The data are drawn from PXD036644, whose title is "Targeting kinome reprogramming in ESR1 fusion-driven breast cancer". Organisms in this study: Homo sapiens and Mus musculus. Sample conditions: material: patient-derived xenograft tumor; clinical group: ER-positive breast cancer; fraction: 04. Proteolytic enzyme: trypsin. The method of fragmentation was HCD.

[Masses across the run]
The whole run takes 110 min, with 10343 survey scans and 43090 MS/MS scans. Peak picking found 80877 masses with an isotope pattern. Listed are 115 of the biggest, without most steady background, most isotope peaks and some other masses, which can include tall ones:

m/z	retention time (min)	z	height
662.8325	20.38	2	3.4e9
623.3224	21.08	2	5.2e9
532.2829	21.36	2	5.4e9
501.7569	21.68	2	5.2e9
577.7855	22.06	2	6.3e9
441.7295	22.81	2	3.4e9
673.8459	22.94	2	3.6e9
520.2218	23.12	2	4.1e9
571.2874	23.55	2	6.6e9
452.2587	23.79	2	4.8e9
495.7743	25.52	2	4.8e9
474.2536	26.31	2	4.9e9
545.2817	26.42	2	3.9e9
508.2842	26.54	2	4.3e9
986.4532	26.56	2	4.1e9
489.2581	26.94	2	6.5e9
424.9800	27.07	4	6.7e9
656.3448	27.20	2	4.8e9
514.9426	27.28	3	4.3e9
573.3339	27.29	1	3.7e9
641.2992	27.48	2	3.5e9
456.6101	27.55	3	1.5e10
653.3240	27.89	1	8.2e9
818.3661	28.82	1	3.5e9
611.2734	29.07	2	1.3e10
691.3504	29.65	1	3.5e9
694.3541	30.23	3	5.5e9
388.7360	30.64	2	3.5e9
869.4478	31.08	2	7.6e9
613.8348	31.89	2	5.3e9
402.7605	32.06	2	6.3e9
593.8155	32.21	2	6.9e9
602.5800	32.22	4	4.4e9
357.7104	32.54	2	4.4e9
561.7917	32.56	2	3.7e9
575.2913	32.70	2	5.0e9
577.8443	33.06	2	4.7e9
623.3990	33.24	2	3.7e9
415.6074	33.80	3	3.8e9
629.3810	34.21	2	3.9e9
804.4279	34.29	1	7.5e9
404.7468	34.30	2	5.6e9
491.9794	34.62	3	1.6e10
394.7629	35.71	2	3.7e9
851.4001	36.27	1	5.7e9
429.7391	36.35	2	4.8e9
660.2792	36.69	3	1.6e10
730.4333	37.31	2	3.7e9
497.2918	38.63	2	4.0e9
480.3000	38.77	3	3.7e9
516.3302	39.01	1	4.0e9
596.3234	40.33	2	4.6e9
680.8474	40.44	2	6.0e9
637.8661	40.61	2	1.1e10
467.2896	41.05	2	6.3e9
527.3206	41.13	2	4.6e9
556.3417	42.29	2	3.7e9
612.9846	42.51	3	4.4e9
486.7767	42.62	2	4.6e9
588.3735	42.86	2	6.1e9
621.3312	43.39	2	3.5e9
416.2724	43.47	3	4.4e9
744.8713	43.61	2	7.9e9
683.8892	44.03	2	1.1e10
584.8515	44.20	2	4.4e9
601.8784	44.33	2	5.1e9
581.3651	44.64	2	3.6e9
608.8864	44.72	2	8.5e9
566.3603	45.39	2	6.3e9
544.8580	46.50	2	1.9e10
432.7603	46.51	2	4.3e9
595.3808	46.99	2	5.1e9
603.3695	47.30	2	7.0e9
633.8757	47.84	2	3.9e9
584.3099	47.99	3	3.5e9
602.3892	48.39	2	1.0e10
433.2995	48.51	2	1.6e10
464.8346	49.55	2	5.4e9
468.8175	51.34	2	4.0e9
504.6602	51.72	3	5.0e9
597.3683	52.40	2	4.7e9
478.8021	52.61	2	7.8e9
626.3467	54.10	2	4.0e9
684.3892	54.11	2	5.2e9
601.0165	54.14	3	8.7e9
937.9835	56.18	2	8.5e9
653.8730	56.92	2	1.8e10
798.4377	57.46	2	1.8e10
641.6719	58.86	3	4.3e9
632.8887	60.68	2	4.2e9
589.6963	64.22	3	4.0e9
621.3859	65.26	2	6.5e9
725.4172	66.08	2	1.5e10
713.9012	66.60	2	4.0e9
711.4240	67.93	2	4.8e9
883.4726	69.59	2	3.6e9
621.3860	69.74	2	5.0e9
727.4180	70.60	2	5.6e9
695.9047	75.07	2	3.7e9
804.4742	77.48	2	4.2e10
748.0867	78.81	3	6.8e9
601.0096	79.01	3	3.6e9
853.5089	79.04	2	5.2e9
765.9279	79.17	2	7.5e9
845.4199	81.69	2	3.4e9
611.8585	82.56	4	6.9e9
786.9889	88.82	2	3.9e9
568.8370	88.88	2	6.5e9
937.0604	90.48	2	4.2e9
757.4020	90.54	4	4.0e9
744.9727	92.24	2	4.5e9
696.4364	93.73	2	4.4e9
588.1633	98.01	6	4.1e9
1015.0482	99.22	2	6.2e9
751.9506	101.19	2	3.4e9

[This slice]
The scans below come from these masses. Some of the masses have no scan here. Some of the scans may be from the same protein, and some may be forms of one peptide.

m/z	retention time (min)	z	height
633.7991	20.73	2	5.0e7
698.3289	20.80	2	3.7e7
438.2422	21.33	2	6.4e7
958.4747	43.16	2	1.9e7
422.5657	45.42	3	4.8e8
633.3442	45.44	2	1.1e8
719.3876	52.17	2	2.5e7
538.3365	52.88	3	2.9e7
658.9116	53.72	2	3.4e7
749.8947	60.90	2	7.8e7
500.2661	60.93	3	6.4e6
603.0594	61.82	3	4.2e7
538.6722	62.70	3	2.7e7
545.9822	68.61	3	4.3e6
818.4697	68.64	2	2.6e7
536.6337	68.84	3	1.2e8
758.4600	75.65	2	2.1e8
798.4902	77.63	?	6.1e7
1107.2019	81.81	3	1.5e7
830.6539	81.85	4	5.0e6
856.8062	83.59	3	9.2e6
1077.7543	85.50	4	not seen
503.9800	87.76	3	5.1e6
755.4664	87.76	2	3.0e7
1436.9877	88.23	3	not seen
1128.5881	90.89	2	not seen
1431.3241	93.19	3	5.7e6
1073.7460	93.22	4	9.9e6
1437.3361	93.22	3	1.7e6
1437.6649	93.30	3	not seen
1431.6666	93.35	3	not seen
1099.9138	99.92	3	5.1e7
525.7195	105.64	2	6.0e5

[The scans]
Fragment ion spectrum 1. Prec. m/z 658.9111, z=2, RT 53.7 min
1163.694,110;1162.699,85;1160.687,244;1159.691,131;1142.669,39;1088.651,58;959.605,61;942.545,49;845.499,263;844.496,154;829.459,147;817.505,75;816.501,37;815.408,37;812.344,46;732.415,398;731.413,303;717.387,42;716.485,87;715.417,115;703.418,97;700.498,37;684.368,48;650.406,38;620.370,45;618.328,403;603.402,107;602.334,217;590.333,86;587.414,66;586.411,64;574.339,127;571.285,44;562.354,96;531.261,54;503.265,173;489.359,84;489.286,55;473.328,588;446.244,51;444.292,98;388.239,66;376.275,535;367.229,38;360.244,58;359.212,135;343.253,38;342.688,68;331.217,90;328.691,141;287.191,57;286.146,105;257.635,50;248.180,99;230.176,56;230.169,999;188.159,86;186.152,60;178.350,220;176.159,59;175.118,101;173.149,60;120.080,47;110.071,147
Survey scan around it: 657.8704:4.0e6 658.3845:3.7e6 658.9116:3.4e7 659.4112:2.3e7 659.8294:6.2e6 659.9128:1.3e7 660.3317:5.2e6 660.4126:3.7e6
Peak identities: 230.169 is intact tag, 287.191 is b1, 360.244 is a2, 376.275 is y1, 388.239 is b2, 473.328 is y2, 489.286 is b3, 586.411 is y3, 590.333 is a4, 618.328 is b4, 703.418 is a5, 731.413 is b5, 816.501 is a6, 844.496 is b6
First choice: (+229.16)-GTTELLPK(+229.16)
How sure: secure, 99%
From: DNA polymerase subunit gamma-1 (POLG, P54098, Homo sapiens)

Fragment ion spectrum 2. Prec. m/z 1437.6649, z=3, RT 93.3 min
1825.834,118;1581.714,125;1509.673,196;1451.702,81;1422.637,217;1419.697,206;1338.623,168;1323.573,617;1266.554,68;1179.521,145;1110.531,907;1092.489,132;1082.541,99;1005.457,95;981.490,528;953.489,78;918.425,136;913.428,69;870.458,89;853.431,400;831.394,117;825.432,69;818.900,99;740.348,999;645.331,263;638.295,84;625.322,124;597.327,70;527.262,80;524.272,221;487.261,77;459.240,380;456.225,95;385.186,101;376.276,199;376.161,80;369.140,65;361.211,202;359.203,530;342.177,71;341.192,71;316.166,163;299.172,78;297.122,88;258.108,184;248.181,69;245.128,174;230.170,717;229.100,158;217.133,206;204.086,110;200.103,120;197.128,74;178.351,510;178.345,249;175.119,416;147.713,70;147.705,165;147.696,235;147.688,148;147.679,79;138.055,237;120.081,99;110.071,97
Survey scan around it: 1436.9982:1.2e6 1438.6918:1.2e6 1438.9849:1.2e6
Peak identities: 120.081 is immonium F, 175.119 is y1, 200.103 is int. AQ, 229.100 is int. PM, 230.170 is intact tag, 258.108 is int. QE, 299.172 is int. LNA, 341.192 is y3-18, 342.177 is y3-17, 359.203 is y3, 361.211 is b1, 376.161 is int. FGGN, 456.225 is int. PMLN, 487.261 is y4, 524.272 is b2, 527.262 is int. PMLNA, 597.327 is a3, 625.322 is b3, 645.331 is y6, 740.348 is b4, 825.432 is a5, 831.394 is y8, 853.431 is b5, 918.425 is y9, 953.489 is a6, 981.490 is b6, 1005.457 is y10, 1082.541 is a7, 1092.489 is y11, 1110.531 is b7, 1179.521 is y12, 1266.554 is y13, 1323.573 is y14, 1338.623 is b9, 1422.637 is y15, 1451.702 is b10, 1509.673 is y16
First choice: (+229.16)-MYTDIQEPMLNAAQEQFGGNP(+15.99)FASVGSSSSSGEGTQPSR as its M+3 isotope
How sure: secure, 98%
From: Ubiquilin-2 (UBQLN2, Q9UHD9, Homo sapiens)

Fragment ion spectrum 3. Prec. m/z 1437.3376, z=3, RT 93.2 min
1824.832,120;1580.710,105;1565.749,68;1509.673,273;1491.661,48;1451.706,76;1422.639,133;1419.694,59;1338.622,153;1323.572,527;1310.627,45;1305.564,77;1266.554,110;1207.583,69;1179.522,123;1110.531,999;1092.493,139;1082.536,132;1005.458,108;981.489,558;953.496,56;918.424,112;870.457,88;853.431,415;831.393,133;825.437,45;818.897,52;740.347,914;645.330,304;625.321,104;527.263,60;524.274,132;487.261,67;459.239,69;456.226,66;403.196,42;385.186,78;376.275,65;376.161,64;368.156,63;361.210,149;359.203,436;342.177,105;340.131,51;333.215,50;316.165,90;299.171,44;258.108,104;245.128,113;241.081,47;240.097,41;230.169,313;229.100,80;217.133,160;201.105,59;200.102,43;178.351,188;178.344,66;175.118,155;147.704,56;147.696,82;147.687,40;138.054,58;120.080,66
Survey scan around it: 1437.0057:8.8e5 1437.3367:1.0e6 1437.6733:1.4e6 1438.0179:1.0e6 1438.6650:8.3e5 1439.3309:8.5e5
Peak identities: 120.080 is immonium F, 175.118 is y1, 200.102 is int. AQ, 201.105 is int. PM-28, 229.100 is int. PM, 230.169 is intact tag, 240.097 is int. QE-18, 258.108 is int. QE, 299.171 is int. LNA, 333.215 is a1, 342.177 is y3-17, 359.203 is y3, 361.210 is b1, 376.161 is int. FGGN, 456.226 is int. PMLN, 487.261 is y4, 524.274 is b2, 527.263 is int. PMLNA, 625.321 is b3, 645.330 is y6, 740.347 is b4, 825.437 is a5, 831.393 is y8, 853.431 is b5, 918.424 is y9, 953.496 is a6, 981.489 is b6, 1005.458 is y10, 1082.536 is a7, 1092.493 is y11, 1110.531 is b7, 1179.522 is y12, 1207.583 is b8, 1266.554 is y13, 1305.564 is y14-18, 1310.627 is a9, 1323.572 is y14, 1338.622 is b9, 1422.639 is y15, 1451.706 is b10, 1491.661 is y16-18, 1509.673 is y16, 1565.749 is b11, 1580.710 is y17
First choice: (+229.16)-MYTDIQEPMLNAAQEQFGGNP(+15.99)FASVGSSSSSGEGTQPSR as its M+2 isotope
How sure: probable, 90%
From: Ubiquilin-2 (UBQLN2, Q9UHD9, Homo sapiens)

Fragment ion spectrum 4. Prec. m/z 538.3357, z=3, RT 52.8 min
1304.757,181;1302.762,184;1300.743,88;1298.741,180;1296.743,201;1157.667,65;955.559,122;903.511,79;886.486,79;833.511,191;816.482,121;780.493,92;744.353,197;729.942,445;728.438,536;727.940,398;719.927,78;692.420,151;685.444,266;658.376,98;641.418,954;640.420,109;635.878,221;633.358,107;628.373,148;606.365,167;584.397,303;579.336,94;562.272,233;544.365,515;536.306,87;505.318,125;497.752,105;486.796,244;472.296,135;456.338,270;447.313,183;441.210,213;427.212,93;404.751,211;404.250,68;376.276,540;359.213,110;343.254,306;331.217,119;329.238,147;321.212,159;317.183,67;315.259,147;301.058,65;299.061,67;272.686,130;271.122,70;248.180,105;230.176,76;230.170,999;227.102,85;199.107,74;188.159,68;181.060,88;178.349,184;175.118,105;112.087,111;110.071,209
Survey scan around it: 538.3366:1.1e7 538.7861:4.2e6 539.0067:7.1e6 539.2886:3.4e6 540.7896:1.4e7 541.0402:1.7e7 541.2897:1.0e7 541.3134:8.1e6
Peak identities: 112.087 is immonium R-17, 230.170 is intact tag, 272.686 is y3^2+, 315.259 is a1, 321.212 is y4^2+, 343.254 is b1, 376.276 is y1, 447.313 is y2, 456.338 is b2, 486.796 is b6^2+, 544.365 is y3, 579.336 is y8^2+, 584.397 is b3, 635.878 is y9^2+, 641.418 is y4, 685.444 is b4, 780.493 is y5-17, 816.482 is b5, 955.559 is b6-17, 1157.667 is y8
First choice: (+229.16)-LIQTMRPPAK(+229.16)
How sure: secure, 99%
From: ATP-dependent RNA helicase DHX8 (DHX8, Q14562, Homo sapiens)

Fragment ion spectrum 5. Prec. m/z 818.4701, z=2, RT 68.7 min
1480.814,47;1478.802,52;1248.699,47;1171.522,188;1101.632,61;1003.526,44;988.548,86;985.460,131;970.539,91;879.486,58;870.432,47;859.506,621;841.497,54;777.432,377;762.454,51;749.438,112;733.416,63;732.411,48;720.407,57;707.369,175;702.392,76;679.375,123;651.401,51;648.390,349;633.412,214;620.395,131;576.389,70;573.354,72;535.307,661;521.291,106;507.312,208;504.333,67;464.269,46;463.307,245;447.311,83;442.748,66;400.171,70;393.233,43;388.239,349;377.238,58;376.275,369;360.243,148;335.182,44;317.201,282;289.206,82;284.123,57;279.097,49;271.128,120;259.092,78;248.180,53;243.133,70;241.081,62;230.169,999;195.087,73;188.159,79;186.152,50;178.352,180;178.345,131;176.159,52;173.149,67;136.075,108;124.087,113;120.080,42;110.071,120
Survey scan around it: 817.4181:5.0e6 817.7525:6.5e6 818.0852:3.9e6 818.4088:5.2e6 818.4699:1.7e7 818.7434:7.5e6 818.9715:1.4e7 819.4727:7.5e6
Peak identities: 120.080 is immonium F, 230.169 is intact tag, 243.133 is int. LE, 284.123 is int. PEG, 289.206 is a1, 317.201 is b1, 360.243 is a2, 376.275 is y1, 388.239 is b2, 463.307 is y2, 507.312 is a3, 535.307 is b3, 576.389 is y3, 620.395 is a4, 633.412 is y4, 648.390 is b4, 749.438 is a5, 762.454 is y5, 777.432 is b5, 841.497 is y6-18, 859.506 is y6, 970.539 is y7-18, 988.548 is y7, 1003.526 is b7, 1101.632 is y8, 1248.699 is y9
First choice: (+229.16)-SAFLEPEGLSK(+229.16)
How sure: secure, 99%
From: Germinal-center associated nuclear protein (MCM3AP, O60318, Homo sapiens)

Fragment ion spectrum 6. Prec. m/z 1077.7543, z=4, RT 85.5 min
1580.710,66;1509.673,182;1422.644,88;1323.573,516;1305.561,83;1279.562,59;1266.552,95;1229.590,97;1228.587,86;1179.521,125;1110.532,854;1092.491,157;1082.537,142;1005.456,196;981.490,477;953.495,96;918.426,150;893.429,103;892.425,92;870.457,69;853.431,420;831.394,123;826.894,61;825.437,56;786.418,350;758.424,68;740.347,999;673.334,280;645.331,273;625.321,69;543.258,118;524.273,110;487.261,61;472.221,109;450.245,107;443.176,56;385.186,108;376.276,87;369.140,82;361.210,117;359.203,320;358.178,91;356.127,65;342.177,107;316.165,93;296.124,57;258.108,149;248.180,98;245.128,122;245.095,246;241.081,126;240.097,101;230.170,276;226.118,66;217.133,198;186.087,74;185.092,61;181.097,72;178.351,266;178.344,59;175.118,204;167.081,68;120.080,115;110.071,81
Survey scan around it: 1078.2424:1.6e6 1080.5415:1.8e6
Peak identities: 120.080 is immonium F, 167.081 is int. PS-18, 175.118 is y1, 185.092 is int. PS, 186.087 is int. NA, 217.133 is int. PF-28, 226.118 is int. QP, 230.170 is intact tag, 240.097 is int. QE-18, 245.095 is int. PM(+15.99), 245.128 is int. PF, 258.108 is int. QE, 316.165 is int. PFA, 342.177 is y3-17, 358.178 is int. PM(+15.99)L, 359.203 is y3, 361.210 is b1, 472.221 is int. PM(+15.99)LN, 487.261 is y4, 524.273 is b2, 543.258 is int. PM(+15.99)LNA, 625.321 is b3, 645.331 is y6, 740.347 is b4, 825.437 is a5, 831.394 is y8, 853.431 is b5, 918.426 is y9, 953.495 is a6, 981.490 is b6, 1005.456 is y10, 1082.537 is a7, 1092.491 is y11, 1110.532 is b7, 1179.521 is y12, 1266.552 is y13, 1305.561 is y14-18, 1323.573 is y14, 1422.644 is y15, 1509.673 is y16, 1580.710 is y17
First choice: (+229.16)-MYTDIQEPM(+15.99)LNAAQEQFGGNPFASVGSSSSSGEGTQPSR
How sure: probable, 90%
From: Ubiquilin-2 (UBQLN2, Q9UHD9, Homo sapiens)
Probable second peptide in the scan: (+229.16)-QGEELPSEELQESQGLLHPQEVQVLEEQGQQEAGFR, charge 4, m/z 1077.03; its peaks: 450.245 is y4, 673.334 is b4, 786.418 is b5, 892.425 is y8, 1228.587 is b9

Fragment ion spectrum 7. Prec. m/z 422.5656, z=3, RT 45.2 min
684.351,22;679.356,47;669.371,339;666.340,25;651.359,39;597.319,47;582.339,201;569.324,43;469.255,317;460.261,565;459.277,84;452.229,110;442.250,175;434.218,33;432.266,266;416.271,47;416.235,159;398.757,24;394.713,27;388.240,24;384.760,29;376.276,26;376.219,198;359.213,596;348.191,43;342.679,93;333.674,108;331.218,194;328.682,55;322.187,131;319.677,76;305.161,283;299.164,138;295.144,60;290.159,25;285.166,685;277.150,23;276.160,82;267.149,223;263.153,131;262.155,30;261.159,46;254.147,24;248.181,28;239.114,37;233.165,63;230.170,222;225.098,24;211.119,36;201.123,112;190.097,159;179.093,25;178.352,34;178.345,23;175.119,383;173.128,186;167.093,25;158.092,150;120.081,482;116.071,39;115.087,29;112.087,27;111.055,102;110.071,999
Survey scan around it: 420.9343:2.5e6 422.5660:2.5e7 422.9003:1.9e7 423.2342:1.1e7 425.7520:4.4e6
Peak identities: 110.071 is immonium H, 112.087 is immonium R-17, 120.081 is immonium F, 158.092 is y1-17, 173.128 is int. SL-28, 175.119 is y1, 201.123 is int. SL, 211.119 is int. TH-28, 225.098 is int. HS, 230.170 is intact tag, 233.165 is int. LF-28, 239.114 is int. TH, 261.159 is int. LF, 267.149 is int. FF-28, 290.159 is b3-18^2+, 295.144 is int. FF, 299.164 is b3^2+, 305.161 is y2-17, 322.187 is y2, 331.218 is a1, 333.674 is b4-18^2+, 342.679 is b4^2+, 348.191 is int. SLF, 359.213 is b1, 394.713 is y6-18^2+, 432.266 is a2, 442.250 is b2-18, 452.229 is y3-17, 460.261 is b2, 469.255 is y3, 569.324 is a3, 582.339 is y4, 597.319 is b3, 651.359 is y5-18, 666.340 is b4-18, 669.371 is y5, 684.351 is b4
First choice: (+229.16)-ETHSLFFR
How sure: secure, 99%
From: Dolichyl-diphosphooligosaccharide--protein glycosyltransferase 48 kDa subunit (DDOST, P39656, Homo sapiens)

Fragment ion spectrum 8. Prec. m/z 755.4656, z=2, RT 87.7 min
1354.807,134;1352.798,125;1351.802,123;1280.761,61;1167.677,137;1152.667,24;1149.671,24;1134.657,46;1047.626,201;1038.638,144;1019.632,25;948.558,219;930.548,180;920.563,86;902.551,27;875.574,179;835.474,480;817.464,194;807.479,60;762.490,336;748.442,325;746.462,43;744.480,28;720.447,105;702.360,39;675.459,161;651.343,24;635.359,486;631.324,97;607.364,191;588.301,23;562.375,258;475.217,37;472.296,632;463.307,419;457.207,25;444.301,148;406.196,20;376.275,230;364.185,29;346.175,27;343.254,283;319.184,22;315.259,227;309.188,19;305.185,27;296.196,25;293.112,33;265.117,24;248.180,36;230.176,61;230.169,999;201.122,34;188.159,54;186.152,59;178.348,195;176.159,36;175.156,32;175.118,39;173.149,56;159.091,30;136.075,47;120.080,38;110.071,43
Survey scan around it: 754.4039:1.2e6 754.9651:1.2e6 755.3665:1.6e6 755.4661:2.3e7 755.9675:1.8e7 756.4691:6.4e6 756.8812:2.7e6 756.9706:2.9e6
Peak identities: 136.075 is immonium Y, 201.122 is int. LS, 230.169 is intact tag, 265.117 is int. EY-28, 293.112 is int. EY, 315.259 is a1, 343.254 is b1, 346.175 is int. YLS-18, 364.185 is int. YLS, 376.275 is y1, 406.196 is int. EYL, 444.301 is a2, 463.307 is y2, 472.296 is b2, 562.375 is y3, 607.364 is a3, 635.359 is b3, 675.459 is y4, 720.447 is a4, 744.480 is y5-18, 746.462 is precursor-18^2+, 748.442 is b4, 762.490 is y5, 807.479 is a5, 817.464 is b5-18, 835.474 is b5, 875.574 is y6, 920.563 is a6, 930.548 is b6-18, 948.558 is b6, 1019.632 is a7, 1038.638 is y7, 1047.626 is b7, 1134.657 is b8, 1149.671 is y8-18, 1167.677 is y8
First choice: (+229.16)-LEYLSLVSK(+229.16)
How sure: secure, 99%
From: ATP-dependent RNA helicase DHX8 (DHX8, Q14562, Homo sapiens)

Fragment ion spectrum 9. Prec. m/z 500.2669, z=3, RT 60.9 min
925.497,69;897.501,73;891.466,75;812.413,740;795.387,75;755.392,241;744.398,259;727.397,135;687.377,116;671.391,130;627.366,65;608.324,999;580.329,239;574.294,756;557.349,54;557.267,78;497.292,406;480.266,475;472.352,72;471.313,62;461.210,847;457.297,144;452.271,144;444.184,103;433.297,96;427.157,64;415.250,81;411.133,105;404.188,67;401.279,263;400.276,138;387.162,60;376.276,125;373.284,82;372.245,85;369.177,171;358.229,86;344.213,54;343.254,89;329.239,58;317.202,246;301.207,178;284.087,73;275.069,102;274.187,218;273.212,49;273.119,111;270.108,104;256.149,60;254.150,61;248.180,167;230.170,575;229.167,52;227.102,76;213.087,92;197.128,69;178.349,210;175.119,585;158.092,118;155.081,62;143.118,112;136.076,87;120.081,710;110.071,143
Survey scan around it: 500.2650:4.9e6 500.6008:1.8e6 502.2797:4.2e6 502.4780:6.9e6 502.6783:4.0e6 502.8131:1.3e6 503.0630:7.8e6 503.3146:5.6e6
Peak identities: 120.081 is immonium F, 136.076 is immonium Y, 158.092 is y1-17, 175.119 is y1, 230.170 is intact tag, 273.119 is y2-17, 317.202 is b1, 387.162 is y3-17, 404.188 is y3, 444.184 is y4-17, 452.271 is a2, 461.210 is y4, 480.266 is b2, 557.267 is y5-17, 574.294 is y5, 580.329 is a3, 608.324 is b3, 687.377 is y6, 727.397 is a4, 744.398 is y7, 755.392 is b4, 795.387 is b5-17, 812.413 is b5, 891.466 is y8, 897.501 is a6, 925.497 is b6
First choice: (+229.16)-SYQFGIIGNDR
How sure: secure, 99%
From: 182 kDa tankyrase-1-binding protein (TNKS1BP1, Q9C0C2, Homo sapiens)

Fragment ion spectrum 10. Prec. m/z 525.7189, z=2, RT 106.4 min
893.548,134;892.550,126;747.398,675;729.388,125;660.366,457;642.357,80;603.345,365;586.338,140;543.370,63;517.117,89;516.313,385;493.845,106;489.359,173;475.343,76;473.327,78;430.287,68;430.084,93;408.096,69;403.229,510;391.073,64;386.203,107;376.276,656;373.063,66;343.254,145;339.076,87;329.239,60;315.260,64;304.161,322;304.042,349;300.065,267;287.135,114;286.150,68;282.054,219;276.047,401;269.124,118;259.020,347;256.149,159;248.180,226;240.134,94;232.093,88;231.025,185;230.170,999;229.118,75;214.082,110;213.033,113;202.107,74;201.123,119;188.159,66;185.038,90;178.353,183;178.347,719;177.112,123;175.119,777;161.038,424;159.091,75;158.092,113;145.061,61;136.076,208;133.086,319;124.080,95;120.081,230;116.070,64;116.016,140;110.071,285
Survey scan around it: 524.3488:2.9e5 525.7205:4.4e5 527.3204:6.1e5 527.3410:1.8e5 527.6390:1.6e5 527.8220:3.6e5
Peak identities: none made
First choice: unknown

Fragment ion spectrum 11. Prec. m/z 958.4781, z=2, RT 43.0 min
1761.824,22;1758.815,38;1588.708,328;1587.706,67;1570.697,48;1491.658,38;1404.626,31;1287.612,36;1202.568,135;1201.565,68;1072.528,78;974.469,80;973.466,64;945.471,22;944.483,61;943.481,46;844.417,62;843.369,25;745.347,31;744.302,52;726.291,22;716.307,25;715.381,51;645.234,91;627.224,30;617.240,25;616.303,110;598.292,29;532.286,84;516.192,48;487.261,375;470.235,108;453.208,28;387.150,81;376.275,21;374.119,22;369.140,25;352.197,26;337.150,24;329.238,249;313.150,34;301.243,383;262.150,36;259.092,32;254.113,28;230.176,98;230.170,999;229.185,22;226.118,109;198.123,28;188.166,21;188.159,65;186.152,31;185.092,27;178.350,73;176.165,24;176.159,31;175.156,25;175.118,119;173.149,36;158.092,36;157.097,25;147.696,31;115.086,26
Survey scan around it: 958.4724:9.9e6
Peak identities: 158.092 is y1-17, 175.118 is y1, 230.170 is intact tag, 262.150 is y2, 301.243 is a1, 313.150 is int. PQS, 329.238 is b1, 374.119 is int. DEE, 387.150 is int. PSSD, 470.235 is y4-17, 487.261 is y4, 516.192 is int. PSSDE, 598.292 is y5-18, 616.303 is y5, 645.234 is int. PSSDEE, 715.381 is b5, 745.347 is y6, 844.417 is b6, 943.481 is y8, 945.471 is a7, 973.466 is b7, 1072.528 is b8, 1201.565 is y10, 1587.706 is y14
First choice: (+229.16)-VPSSDEEVVEEPQSR
How sure: secure, 99%
From: 182 kDa tankyrase-1-binding protein (TNKS1BP1, Q9C0C2, Homo sapiens)

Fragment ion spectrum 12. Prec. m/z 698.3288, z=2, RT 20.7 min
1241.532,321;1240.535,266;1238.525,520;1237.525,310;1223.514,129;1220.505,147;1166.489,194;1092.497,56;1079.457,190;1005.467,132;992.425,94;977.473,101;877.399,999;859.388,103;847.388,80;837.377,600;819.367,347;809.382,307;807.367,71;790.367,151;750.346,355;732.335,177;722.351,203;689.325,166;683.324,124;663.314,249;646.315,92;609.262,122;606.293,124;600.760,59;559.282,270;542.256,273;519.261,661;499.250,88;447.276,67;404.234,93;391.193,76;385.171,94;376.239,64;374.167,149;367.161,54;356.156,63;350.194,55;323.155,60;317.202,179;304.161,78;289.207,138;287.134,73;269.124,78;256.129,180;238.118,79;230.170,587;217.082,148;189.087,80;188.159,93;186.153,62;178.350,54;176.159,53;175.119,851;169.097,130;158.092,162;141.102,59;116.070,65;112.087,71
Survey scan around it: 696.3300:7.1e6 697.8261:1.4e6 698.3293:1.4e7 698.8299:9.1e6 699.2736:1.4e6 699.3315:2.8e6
Peak identities: 112.087 is immonium R-17, 141.102 is int. PA-28, 158.092 is y1-17, 169.097 is int. PA, 175.119 is y1, 189.087 is int. SE-28, 217.082 is int. SE, 230.170 is intact tag, 238.118 is int. SPA-18, 256.129 is int. SPA, 287.134 is y2-17, 289.207 is a1, 304.161 is y2, 317.202 is b1, 374.167 is y3-17, 376.239 is a2, 385.171 is int. PASE, 391.193 is y3, 404.234 is b2, 519.261 is b3, 542.256 is y5-17, 559.282 is y5, 606.293 is b4, 646.315 is y6, 663.314 is b5, 689.325 is precursor-18^2+, 722.351 is a6, 732.335 is b6-18, 750.346 is b6, 790.367 is y8, 809.382 is a7, 819.367 is b7-18, 837.377 is b7, 859.388 is y9-18, 877.399 is y9, 977.473 is a9, 992.425 is y10, 1005.467 is b9, 1079.457 is y11, 1092.497 is b10
First choice: (+229.16)-SSDSGSSPASER
How sure: secure, 99%
From: [Pyruvate dehydrogenase (acetyl-transferring)] kinase isozyme 1, mitochondrial (PDK1, Q15118, Homo sapiens)

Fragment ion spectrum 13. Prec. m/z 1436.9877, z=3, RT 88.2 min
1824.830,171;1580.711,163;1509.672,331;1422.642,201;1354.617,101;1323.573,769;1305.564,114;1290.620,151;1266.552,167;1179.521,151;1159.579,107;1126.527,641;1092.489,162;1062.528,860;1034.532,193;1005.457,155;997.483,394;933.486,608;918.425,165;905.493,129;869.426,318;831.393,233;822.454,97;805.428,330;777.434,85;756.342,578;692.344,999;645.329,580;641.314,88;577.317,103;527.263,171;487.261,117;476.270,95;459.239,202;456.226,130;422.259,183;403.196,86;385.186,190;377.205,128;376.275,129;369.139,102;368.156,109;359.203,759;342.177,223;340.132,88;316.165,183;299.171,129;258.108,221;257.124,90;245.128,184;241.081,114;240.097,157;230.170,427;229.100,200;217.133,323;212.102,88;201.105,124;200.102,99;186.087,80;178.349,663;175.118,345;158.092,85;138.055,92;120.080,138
Peak identities: 120.080 is immonium F, 158.092 is y1-17, 175.118 is y1, 186.087 is int. NA, 200.102 is int. AQ, 201.105 is int. PM-28, 212.102 is int. NP, 217.133 is int. PF-28, 229.100 is int. PM, 230.170 is intact tag, 240.097 is int. QE-18, 245.128 is int. PF, 257.124 is int. NAA, 258.108 is int. QE, 299.171 is int. LNA, 316.165 is int. PFA, 342.177 is y3-17, 359.203 is y3, 377.205 is b1, 403.196 is int. PFAS, 456.226 is int. PMLN, 476.270 is b2-64, 487.261 is y4, 527.263 is int. PMLNA, 577.317 is b3-64, 641.314 is b3, 645.329 is y6, 692.344 is b4-64, 756.342 is b4, 805.428 is b5-64, 831.393 is y8, 869.426 is b5, 918.425 is y9, 933.486 is b6-64, 997.483 is b6, 1005.457 is y10, 1062.528 is b7-64, 1092.489 is y11, 1126.527 is b7, 1159.579 is b8-64, 1179.521 is y12, 1266.552 is y13, 1290.620 is b9-64, 1305.564 is y14-18, 1323.573 is y14, 1354.617 is b9, 1422.642 is y15, 1509.672 is y16, 1580.711 is y17, 1824.830 is y19
First choice: (+229.16)-M(+15.99)YTDIQEPMLNAAQEQFGGNPFASVGSSSSSGEGTQPSR as its M+1 isotope
How sure: outside chance, 35%
Also possible: (+229.16)-M(+15.99)YTDIQEPMLN(+0.98)AAQEQFGGNPFASVGSSSSSGEGTQPSR - outside chance, 30%; (+229.16)-M(+15.99)YTDIQEPMLNAAQEQFGGN(+0.98)PFASVGSSSSSGEGTQPSR - outside chance, 20%; (+229.16)-M(+15.99)YTDIQEPMLNAAQ(+0.98)EQFGGNPFASVGSSSSSGEGTQPSR - outside chance, 5%
The extra dalton could be deamidation or an isotope peak.
From: Ubiquilin-2 (UBQLN2, Q9UHD9, Homo sapiens)

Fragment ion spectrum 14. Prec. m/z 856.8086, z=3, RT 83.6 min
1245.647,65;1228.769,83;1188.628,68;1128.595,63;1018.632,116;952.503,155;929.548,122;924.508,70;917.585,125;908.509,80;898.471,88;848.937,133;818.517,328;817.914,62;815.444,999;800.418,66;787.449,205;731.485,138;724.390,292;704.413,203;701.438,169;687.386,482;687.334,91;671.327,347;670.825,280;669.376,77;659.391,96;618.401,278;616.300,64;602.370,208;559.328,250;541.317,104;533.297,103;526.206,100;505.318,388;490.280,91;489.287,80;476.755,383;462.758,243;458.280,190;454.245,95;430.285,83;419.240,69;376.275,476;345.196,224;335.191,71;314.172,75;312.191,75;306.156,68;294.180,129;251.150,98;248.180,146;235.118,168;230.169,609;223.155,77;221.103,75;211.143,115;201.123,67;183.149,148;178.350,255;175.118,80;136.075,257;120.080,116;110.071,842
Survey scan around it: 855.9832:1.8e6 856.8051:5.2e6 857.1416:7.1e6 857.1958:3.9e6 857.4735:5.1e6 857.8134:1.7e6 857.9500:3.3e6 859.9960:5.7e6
Peak identities: 110.071 is immonium H, 183.149 is int. PL-28, 201.123 is int. TV, 211.143 is int. PL, 223.155 is int. HL-28, 230.169 is intact tag, 251.150 is int. HL, 294.180 is int. PLT-18, 312.191 is int. PLT, 345.196 is b1, 376.275 is y1, 430.285 is a2, 458.280 is b2, 476.755 is b6^2+, 505.318 is y2, 526.206 is int. HLC(+57.02)D, 533.297 is b7^2+, 541.317 is b3-18, 559.328 is b3, 618.401 is y3, 659.391 is a4, 669.376 is b4-18, 670.825 is b9^2+, 671.327 is b9^2+ isotope, 687.386 is b4, 731.485 is y4, 787.449 is a5, 815.444 is b5, 818.517 is y5, 917.585 is y6, 924.508 is a6, 952.503 is b6, 1018.632 is y7, 1228.769 is y9
First choice: (+229.16)-DITQQHLC(+57.02)DPLTVSLIEK(+229.16)
How sure: secure, 99%
From: Germinal-center associated nuclear protein (MCM3AP, O60318, Homo sapiens)
Probable second peptide in the scan: (+229.16)-TTGIVLDSGDGVTHNVPIYEGYALPHAIMR, charge 4, m/z 857.19; its peaks: 175.118 is y1, 419.240 is y3, 489.287 is b3, 490.280 is y4, 602.370 is b4, 701.438 is b5, 724.390 is y6, 908.509 is y8, 929.548 is b7, 1128.595 is y10, 1188.628 is b10, 1245.647 is b11

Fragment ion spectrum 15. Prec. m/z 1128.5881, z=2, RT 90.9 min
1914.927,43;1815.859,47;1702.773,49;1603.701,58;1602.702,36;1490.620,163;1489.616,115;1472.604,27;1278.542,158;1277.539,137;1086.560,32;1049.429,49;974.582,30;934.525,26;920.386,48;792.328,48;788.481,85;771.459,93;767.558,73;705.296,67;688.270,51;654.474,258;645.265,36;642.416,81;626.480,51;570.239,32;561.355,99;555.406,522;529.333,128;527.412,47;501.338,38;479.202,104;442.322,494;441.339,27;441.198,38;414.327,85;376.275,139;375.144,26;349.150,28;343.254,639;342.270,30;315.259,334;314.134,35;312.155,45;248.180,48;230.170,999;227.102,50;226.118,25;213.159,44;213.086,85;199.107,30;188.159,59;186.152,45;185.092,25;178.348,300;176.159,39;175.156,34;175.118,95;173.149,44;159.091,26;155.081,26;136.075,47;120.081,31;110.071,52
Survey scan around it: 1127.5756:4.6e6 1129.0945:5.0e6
Peak identities: 175.118 is y1, 185.092 is int. SP, 199.107 is int. PE-28, 213.086 is int. PD, 213.159 is int. VL, 227.102 is int. PE, 230.170 is intact tag, 312.155 is int. PDV, 314.134 is int. SPE, 315.259 is a1, 343.254 is b1, 375.144 is y3-17, 414.327 is a2, 441.198 is int. PDVE, 442.322 is b2, 479.202 is y4, 527.412 is a3, 555.406 is b3, 570.239 is int. PDVEE, 626.480 is a4, 654.474 is b4, 688.270 is y6-17, 705.296 is y6, 767.558 is b5, 792.328 is y7, 920.386 is y8, 1049.429 is y9, 1277.539 is y11, 1278.542 is y11 isotope, 1472.604 is y13-17, 1489.616 is y13, 1490.620 is y13 isotope, 1602.702 is y14, 1603.701 is y14 isotope
First choice: (+229.16)-LVLVLPDVEEQSPESC(+57.02)GR
How sure: secure, 99%
From: Germinal-center associated nuclear protein (MCM3AP, O60318, Homo sapiens)

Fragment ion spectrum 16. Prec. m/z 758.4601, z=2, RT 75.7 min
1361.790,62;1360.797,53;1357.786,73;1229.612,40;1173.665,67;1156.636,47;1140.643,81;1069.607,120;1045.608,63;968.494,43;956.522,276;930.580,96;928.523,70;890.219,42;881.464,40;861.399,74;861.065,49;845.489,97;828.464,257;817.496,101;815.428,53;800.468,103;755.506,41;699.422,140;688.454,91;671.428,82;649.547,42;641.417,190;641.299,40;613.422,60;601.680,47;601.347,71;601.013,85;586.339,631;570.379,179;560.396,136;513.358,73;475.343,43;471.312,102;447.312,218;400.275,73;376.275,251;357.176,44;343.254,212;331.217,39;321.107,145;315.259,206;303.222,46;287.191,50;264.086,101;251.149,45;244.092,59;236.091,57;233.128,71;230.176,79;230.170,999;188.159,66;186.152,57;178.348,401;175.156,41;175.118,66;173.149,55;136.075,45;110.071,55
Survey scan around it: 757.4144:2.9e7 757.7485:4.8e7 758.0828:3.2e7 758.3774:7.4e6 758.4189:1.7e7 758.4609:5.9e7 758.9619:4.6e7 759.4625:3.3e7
Peak identities: 230.170 is intact tag, 244.092 is int. QD, 315.259 is a1, 343.254 is b1, 357.176 is int. QDL, 376.275 is y1, 447.312 is y2, 471.312 is b2, 560.396 is y3, 586.339 is b3, 671.428 is y4-17, 688.454 is y4, 699.422 is b4, 800.468 is y5-17, 817.496 is y5, 828.464 is b5, 928.523 is a6, 930.580 is y6, 956.522 is b6, 1045.608 is y7, 1069.607 is b7, 1140.643 is b8, 1156.636 is y8-17, 1173.665 is y8
First choice: (+229.16)-IQDLEQLAK(+229.16)
How sure: secure, 99%
From: Vesicle transport protein SEC20 (BNIP1, Q12981, Homo sapiens)

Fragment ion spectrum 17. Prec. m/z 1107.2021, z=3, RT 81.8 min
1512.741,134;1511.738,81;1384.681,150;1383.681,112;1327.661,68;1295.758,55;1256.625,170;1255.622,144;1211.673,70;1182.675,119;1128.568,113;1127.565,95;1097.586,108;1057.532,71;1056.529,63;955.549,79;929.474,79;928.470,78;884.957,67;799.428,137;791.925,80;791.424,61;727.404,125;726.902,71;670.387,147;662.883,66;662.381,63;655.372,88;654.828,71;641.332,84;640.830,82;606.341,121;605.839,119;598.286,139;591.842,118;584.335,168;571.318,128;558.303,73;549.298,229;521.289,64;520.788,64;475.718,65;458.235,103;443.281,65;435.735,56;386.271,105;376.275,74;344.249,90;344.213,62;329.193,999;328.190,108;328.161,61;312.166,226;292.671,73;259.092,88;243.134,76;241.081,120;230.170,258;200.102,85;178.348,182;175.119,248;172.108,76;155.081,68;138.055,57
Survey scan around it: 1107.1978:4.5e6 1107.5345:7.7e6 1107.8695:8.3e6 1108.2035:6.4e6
Peak identities: 155.081 is int. PG, 172.108 is int. AQ-28, 175.119 is y1, 200.102 is int. AQ, 230.170 is intact tag, 241.081 is int. EE-18, 243.134 is int. LE, 259.092 is int. EE, 292.671 is b3-98^2+, 312.166 is y3-17, 328.161 is int. GAAQ, 328.190 is b4-98^2+, 329.193 is y3, 386.271 is b1, 435.735 is b7-98^2+, 458.235 is y4, 475.718 is b7-18^2+, 520.788 is b9-98^2+, 521.289 is b9-98^2+ isotope, 549.298 is b10-98^2+, 571.318 is y5, 584.335 is b3-98, 598.286 is b10^2+, 605.839 is b11-98^2+, 606.341 is b11-98^2+ isotope, 654.828 is b11^2+, 655.372 is b4-98, 662.381 is b12-98^2+, 662.883 is b12-98^2+ isotope, 670.387 is y6, 726.902 is b13-98^2+, 727.404 is b13-98^2+ isotope, 791.424 is b14-98^2+, 791.925 is b14-98^2+ isotope, 799.428 is y7, 928.470 is y8, 929.474 is y8 isotope, 1056.529 is y9, 1057.532 is y9 isotope, 1097.586 is b10-98, 1127.565 is y10, 1128.568 is y10 isotope, 1255.622 is y12, 1256.625 is y12 isotope, 1383.681 is y14, 1384.681 is y14 isotope, 1511.738 is y16, 1512.741 is y16 isotope
First choice: (+229.16)-RES(+79.97)AASGLGGLLEEEGAGAGAAQEEVLEPGR
How sure: secure, 98%
From: 182 kDa tankyrase-1-binding protein (TNKS1BP1, Q9C0C2, Homo sapiens)

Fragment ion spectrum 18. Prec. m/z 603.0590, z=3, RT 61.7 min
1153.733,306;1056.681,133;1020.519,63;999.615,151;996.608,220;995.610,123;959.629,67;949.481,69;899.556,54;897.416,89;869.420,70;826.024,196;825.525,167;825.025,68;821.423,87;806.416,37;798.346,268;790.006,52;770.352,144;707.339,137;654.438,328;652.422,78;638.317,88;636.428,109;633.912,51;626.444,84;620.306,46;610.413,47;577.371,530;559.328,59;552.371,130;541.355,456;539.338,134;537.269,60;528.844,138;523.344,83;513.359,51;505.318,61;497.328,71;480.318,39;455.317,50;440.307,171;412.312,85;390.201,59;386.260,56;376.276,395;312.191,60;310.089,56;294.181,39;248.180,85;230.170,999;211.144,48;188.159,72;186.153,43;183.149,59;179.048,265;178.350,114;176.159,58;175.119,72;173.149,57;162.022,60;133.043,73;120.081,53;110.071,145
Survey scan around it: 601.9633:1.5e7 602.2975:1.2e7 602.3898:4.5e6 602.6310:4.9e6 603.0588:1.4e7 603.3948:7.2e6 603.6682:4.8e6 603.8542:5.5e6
Peak identities: 230.170 is intact tag, 294.181 is int. TLP-18, 312.191 is int. TLP, 376.276 is y1, 412.312 is a2, 440.307 is b2, 480.318 is y4^2+, 505.318 is y2, 513.359 is a3, 523.344 is b3-18, 528.844 is y5^2+, 541.355 is b3, 552.371 is int. PPK(+229.16), 577.371 is y6^2+, 626.444 is a4, 633.912 is y7^2+, 636.428 is b4-18, 654.438 is b4, 959.629 is y4, 1056.681 is y5, 1153.733 is y6
First choice: (+229.16)-PLTLPPK(+229.16)PEK(+229.16)
How sure: secure, 99%
From: 182 kDa tankyrase-1-binding protein (TNKS1BP1, Q9C0C2, Homo sapiens)

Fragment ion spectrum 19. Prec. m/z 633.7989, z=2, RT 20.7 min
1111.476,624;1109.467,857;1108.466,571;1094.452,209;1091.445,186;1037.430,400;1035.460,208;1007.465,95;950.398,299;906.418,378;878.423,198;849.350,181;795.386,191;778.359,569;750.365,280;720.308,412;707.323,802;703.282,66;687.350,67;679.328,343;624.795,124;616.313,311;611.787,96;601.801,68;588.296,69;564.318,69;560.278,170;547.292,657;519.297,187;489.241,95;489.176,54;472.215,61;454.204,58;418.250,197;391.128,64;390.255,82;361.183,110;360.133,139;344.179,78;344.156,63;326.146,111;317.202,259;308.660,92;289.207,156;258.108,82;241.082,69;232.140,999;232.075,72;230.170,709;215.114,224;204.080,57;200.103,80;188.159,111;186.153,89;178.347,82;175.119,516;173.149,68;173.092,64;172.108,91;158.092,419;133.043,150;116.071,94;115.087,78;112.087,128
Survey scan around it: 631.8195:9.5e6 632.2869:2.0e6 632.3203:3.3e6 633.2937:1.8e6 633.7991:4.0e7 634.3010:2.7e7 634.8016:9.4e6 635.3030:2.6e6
Peak identities: 112.087 is immonium R-17, 133.043 is immonium C(cam), 158.092 is y1-17, 172.108 is int. AQ-28, 175.119 is y1, 200.103 is int. AQ, 204.080 is int. C(+57.02)A-28, 215.114 is y2-17, 230.170 is intact tag, 232.075 is int. C(+57.02)A, 232.140 is y2, 258.108 is int. QE, 289.207 is a1, 317.202 is b1, 344.156 is y3-17, 360.133 is int. C(+57.02)AQ, 361.183 is y3, 390.255 is a2, 391.128 is int. TEC(+57.02), 418.250 is b2, 472.215 is y4-17, 489.176 is int. EC(+57.02)AQ, 489.241 is y4, 519.297 is a3, 547.292 is b3, 560.278 is y5, 624.795 is precursor-18^2+, 679.328 is a4, 703.282 is y6-17, 707.323 is b4, 720.308 is y6, 750.365 is a5, 778.359 is b5, 849.350 is y7, 878.423 is a6, 906.418 is b6, 950.398 is y8, 1007.465 is a7, 1035.460 is b7
First choice: (+229.16)-STEC(+57.02)AQEGR
How sure: secure, 99%
From: Germinal-center associated nuclear protein (MCM3AP, O60318, Homo sapiens)

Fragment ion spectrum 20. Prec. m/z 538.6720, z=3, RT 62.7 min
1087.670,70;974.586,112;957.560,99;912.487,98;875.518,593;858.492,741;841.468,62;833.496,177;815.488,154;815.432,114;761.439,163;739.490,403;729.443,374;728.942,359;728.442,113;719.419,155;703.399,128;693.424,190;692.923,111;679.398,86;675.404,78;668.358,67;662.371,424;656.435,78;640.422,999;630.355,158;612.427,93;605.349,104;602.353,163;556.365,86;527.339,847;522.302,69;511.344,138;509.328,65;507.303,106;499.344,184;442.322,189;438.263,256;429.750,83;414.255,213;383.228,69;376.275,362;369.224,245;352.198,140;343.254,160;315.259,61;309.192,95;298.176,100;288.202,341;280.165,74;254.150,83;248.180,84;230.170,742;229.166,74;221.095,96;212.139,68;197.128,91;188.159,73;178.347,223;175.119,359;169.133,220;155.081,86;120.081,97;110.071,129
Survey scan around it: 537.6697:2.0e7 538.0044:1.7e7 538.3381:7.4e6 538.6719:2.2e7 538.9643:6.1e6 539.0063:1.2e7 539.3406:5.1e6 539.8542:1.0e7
Peak identities: 155.081 is int. GP, 169.133 is int. VP-28, 175.119 is y1, 197.128 is int. VP, 230.170 is intact tag, 254.150 is int. PVG, 352.198 is y3-17, 369.224 is y3, 414.255 is b2, 429.750 is y8-17^2+, 438.263 is y8^2+, 499.344 is a3, 507.303 is int. PVGPR, 509.328 is b3-18, 527.339 is b3, 605.349 is y5-17, 612.427 is a4, 640.422 is b4, 662.371 is y6-17, 679.398 is y6, 739.490 is b5, 761.439 is y7-17, 858.492 is y8-17, 875.518 is y8, 957.560 is y9-17, 974.586 is y9, 1087.670 is y10
First choice: (+229.16)-PSLLVPVGPRPPR
How sure: secure, 99%
From: 182 kDa tankyrase-1-binding protein (TNKS1BP1, Q9C0C2, Homo sapiens)

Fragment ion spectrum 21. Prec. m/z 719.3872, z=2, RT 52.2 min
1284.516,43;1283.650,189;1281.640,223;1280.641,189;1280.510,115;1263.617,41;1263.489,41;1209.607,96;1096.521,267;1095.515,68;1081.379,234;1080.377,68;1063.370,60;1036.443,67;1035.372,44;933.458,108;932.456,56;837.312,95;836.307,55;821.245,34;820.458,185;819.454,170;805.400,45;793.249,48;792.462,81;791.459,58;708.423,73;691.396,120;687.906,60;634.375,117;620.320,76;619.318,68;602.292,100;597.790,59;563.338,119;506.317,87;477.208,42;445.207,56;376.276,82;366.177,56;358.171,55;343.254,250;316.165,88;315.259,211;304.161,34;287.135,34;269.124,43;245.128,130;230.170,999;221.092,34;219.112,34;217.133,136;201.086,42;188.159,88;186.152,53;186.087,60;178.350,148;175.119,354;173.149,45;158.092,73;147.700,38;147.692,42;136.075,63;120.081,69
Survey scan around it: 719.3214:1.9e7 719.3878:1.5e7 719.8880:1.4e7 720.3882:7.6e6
Peak identities: 120.081 is immonium F, 136.075 is immonium Y, 158.092 is y1-17, 175.119 is y1, 186.087 is int. GAG, 230.170 is intact tag, 287.135 is y2-17, 304.161 is y2, 315.259 is a1, 316.165 is int. PFA, 343.254 is b1, 358.171 is y3-17, 445.207 is int. PFAE, 506.317 is b2, 563.338 is b3, 602.292 is y5-17, 619.318 is y5, 634.375 is b4, 691.396 is b5, 791.459 is a6, 819.454 is b6, 932.456 is y9, 1095.515 is y10
First choice: (+229.16)-IYGAGQPFAER
How sure: secure, 99%
From: DNA polymerase subunit gamma-1 (POLG, P54098, Homo sapiens)

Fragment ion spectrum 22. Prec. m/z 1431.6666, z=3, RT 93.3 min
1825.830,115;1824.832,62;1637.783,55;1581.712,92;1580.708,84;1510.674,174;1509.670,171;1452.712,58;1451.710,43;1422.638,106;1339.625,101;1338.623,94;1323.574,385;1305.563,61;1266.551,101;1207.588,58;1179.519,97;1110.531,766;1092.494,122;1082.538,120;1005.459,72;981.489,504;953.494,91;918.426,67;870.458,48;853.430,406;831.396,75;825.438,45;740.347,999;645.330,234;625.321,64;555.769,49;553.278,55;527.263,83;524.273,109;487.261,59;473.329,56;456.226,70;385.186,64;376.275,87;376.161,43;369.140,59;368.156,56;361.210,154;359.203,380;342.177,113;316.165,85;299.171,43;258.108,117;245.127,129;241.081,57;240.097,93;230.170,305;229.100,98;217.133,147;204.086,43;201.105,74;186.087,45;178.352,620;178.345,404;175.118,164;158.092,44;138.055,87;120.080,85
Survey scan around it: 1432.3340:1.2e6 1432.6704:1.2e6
Peak identities: 120.080 is immonium F, 158.092 is y1-17, 175.118 is y1, 186.087 is int. NA, 201.105 is int. PM-28, 229.100 is int. PM, 230.170 is intact tag, 240.097 is int. QE-18, 245.127 is y2-17, 258.108 is int. QE, 299.171 is int. LNA, 316.165 is int. PFA, 342.177 is y3-17, 359.203 is y3, 361.210 is b1, 376.161 is int. FGGN, 456.226 is int. PMLN, 487.261 is y4, 524.273 is b2, 527.263 is int. PMLNA, 625.321 is b3, 645.330 is y6, 740.347 is b4, 825.438 is a5, 831.396 is y8, 853.430 is b5, 918.426 is y9, 953.494 is a6, 981.489 is b6, 1005.459 is y10, 1082.538 is a7, 1092.494 is y11, 1110.531 is b7, 1179.519 is y12, 1207.588 is b8, 1266.551 is y13, 1305.563 is y14-18, 1323.574 is y14, 1338.623 is b9, 1339.625 is b9 isotope, 1422.638 is y15, 1451.710 is b10, 1452.712 is b10 isotope, 1509.670 is y16, 1510.674 is y16 isotope, 1580.708 is y17, 1581.712 is y17 isotope, 1824.832 is y19, 1825.830 is y36-17^2+
First choice: (+229.16)-MYTDIQEPMLNAAQEQFGGNPFASVGSSSSSGEGTQPSR as its M+1 isotope
How sure: favoured, 75%
Also possible: (+229.16)-MYTDIQEPMLN(+0.98)AAQEQFGGNPFASVGSSSSSGEGTQPSR - outside chance, 15%
The extra dalton could be deamidation or an isotope peak.
From: Ubiquilin-2 (UBQLN2, Q9UHD9, Homo sapiens)

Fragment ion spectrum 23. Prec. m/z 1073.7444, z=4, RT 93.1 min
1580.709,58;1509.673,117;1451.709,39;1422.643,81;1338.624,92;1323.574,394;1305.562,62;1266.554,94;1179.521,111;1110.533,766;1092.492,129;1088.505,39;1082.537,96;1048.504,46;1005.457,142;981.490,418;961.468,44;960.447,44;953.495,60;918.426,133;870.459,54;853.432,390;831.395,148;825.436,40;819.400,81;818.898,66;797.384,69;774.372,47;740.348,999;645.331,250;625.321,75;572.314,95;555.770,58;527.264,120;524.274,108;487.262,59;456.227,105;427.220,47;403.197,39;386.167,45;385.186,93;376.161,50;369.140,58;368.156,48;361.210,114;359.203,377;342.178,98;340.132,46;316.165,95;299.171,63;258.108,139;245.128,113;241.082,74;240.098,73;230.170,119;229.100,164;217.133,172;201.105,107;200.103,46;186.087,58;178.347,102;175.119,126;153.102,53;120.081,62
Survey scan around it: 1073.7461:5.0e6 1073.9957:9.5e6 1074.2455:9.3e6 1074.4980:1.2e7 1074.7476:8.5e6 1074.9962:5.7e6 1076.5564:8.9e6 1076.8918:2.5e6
Against scan 6, the neutral mass is about 16.04 Da lighter. Shared peaks include that scan's y10, y11, y12, y13, y14, y15, y16 and y17.
Peak identities: 120.081 is immonium F, 175.119 is y1, 186.087 is int. NA, 200.103 is int. AQ, 201.105 is int. PM-28, 217.133 is int. PF-28, 229.100 is int. PM, 230.170 is intact tag, 240.098 is int. QE-18, 245.128 is int. PF, 258.108 is int. QE, 299.171 is int. LNA, 316.165 is int. PFA, 342.178 is y3-17, 359.203 is y3, 361.210 is b1, 368.156 is int. QEQ-18, 376.161 is int. FGGN, 386.167 is int. QEQ, 403.197 is int. PFAS, 456.227 is int. PMLN, 487.262 is y4, 524.274 is b2, 527.264 is int. PMLNA, 625.321 is b3, 645.331 is y6, 740.348 is b4, 774.372 is y7, 825.436 is a5, 831.395 is y8, 853.432 is b5, 918.426 is y9, 953.495 is a6, 981.490 is b6, 1005.457 is y10, 1082.537 is a7, 1092.492 is y11, 1110.533 is b7, 1179.521 is y12, 1266.554 is y13, 1305.562 is y14-18, 1323.574 is y14, 1338.624 is b9, 1422.643 is y15, 1451.709 is b10, 1509.673 is y16, 1580.709 is y17
First choice: (+229.16)-MYTDIQEPMLNAAQEQFGGNPFASVGSSSSSGEGTQPSR
How sure: secure, 99%
From: Ubiquilin-2 (UBQLN2, Q9UHD9, Homo sapiens)

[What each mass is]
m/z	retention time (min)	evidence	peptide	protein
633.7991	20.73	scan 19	(+229.16)-STEC(+57.02)AQEGR	MCM3AP
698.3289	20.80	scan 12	(+229.16)-SSDSGSSPASER	PDK1
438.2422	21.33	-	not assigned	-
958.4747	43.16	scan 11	(+229.16)-VPSSDEEVVEEPQSR	TNKS1BP1
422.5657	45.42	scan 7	(+229.16)-ETHSLFFR	DDOST
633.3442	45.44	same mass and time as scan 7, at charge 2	(+229.16)-ETHSLFFR	DDOST
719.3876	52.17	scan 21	(+229.16)-IYGAGQPFAER	POLG
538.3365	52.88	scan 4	(+229.16)-LIQTMRPPAK(+229.16)	DHX8
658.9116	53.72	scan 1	(+229.16)-GTTELLPK(+229.16)	POLG
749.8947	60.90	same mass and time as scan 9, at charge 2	(+229.16)-SYQFGIIGNDR	TNKS1BP1
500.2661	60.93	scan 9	(+229.16)-SYQFGIIGNDR	TNKS1BP1
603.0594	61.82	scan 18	(+229.16)-PLTLPPK(+229.16)PEK(+229.16)	TNKS1BP1
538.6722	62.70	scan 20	(+229.16)-PSLLVPVGPRPPR	TNKS1BP1
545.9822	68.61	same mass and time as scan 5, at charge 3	(+229.16)-SAFLEPEGLSK(+229.16)	MCM3AP
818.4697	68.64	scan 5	(+229.16)-SAFLEPEGLSK(+229.16)	MCM3AP
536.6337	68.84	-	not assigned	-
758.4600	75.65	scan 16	(+229.16)-IQDLEQLAK(+229.16)	BNIP1
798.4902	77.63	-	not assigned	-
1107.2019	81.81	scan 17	(+229.16)-RES(+79.97)AASGLGGLLEEEGAGAGAAQEEVLEPGR	TNKS1BP1
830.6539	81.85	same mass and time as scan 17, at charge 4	(+229.16)-RES(+79.97)AASGLGGLLEEEGAGAGAAQEEVLEPGR	TNKS1BP1
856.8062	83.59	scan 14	(+229.16)-DITQQHLC(+57.02)DPLTVSLIEK(+229.16)	MCM3AP
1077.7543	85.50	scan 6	(+229.16)-MYTDIQEPM(+15.99)LNAAQEQFGGNPFASVGSSSSSGEGTQPSR	UBQLN2
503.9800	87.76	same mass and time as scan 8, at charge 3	(+229.16)-LEYLSLVSK(+229.16)	DHX8
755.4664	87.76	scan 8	(+229.16)-LEYLSLVSK(+229.16)	DHX8
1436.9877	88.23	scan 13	(+229.16)-M(+15.99)YTDIQEPMLNAAQEQFGGNPFASVGSSSSSGEGTQPSR as its M+1 isotope (uncertain)	UBQLN2
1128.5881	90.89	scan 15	(+229.16)-LVLVLPDVEEQSPESC(+57.02)GR	MCM3AP
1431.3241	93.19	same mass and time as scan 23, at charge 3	(+229.16)-MYTDIQEPMLNAAQEQFGGNPFASVGSSSSSGEGTQPSR	UBQLN2
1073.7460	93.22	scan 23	(+229.16)-MYTDIQEPMLNAAQEQFGGNPFASVGSSSSSGEGTQPSR	UBQLN2
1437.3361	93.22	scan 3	(+229.16)-MYTDIQEPMLNAAQEQFGGNP(+15.99)FASVGSSSSSGEGTQPSR as its M+2 isotope	UBQLN2
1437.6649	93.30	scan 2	(+229.16)-MYTDIQEPMLNAAQEQFGGNP(+15.99)FASVGSSSSSGEGTQPSR as its M+3 isotope	UBQLN2
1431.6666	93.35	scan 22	(+229.16)-MYTDIQEPMLNAAQEQFGGNPFASVGSSSSSGEGTQPSR as its M+1 isotope (uncertain)	UBQLN2
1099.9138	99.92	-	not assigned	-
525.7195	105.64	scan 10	not assigned	-

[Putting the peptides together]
- Scans 1 and 21: 2 peptides of DNA polymerase subunit gamma-1 (POLG, P54098, Homo sapiens). These scans cover residues 554-561 and 954-964 of its 1239 residues.
- Scans 4 and 8: 2 peptides of ATP-dependent RNA helicase DHX8 (DHX8, Q14562, Homo sapiens). These scans cover residues 25-33 and 88-97 of its 1220 residues.
- Scans 5, 14, 15 and 19: 4 peptides of Germinal-center associated nuclear protein (MCM3AP, O60318, Homo sapiens). These scans cover residues 733-750, 937-947, 1362-1379 and 1836-1844 of its 1980 residues.
- Scans 9, 11, 17, 18 and 20: 5 peptides of 182 kDa tankyrase-1-binding protein (TNKS1BP1, Q9C0C2, Homo sapiens). These scans cover residues 57-69, 1121-1131, 1471-1501, 1618-1632 and 1698-1707 of its 1729 residues.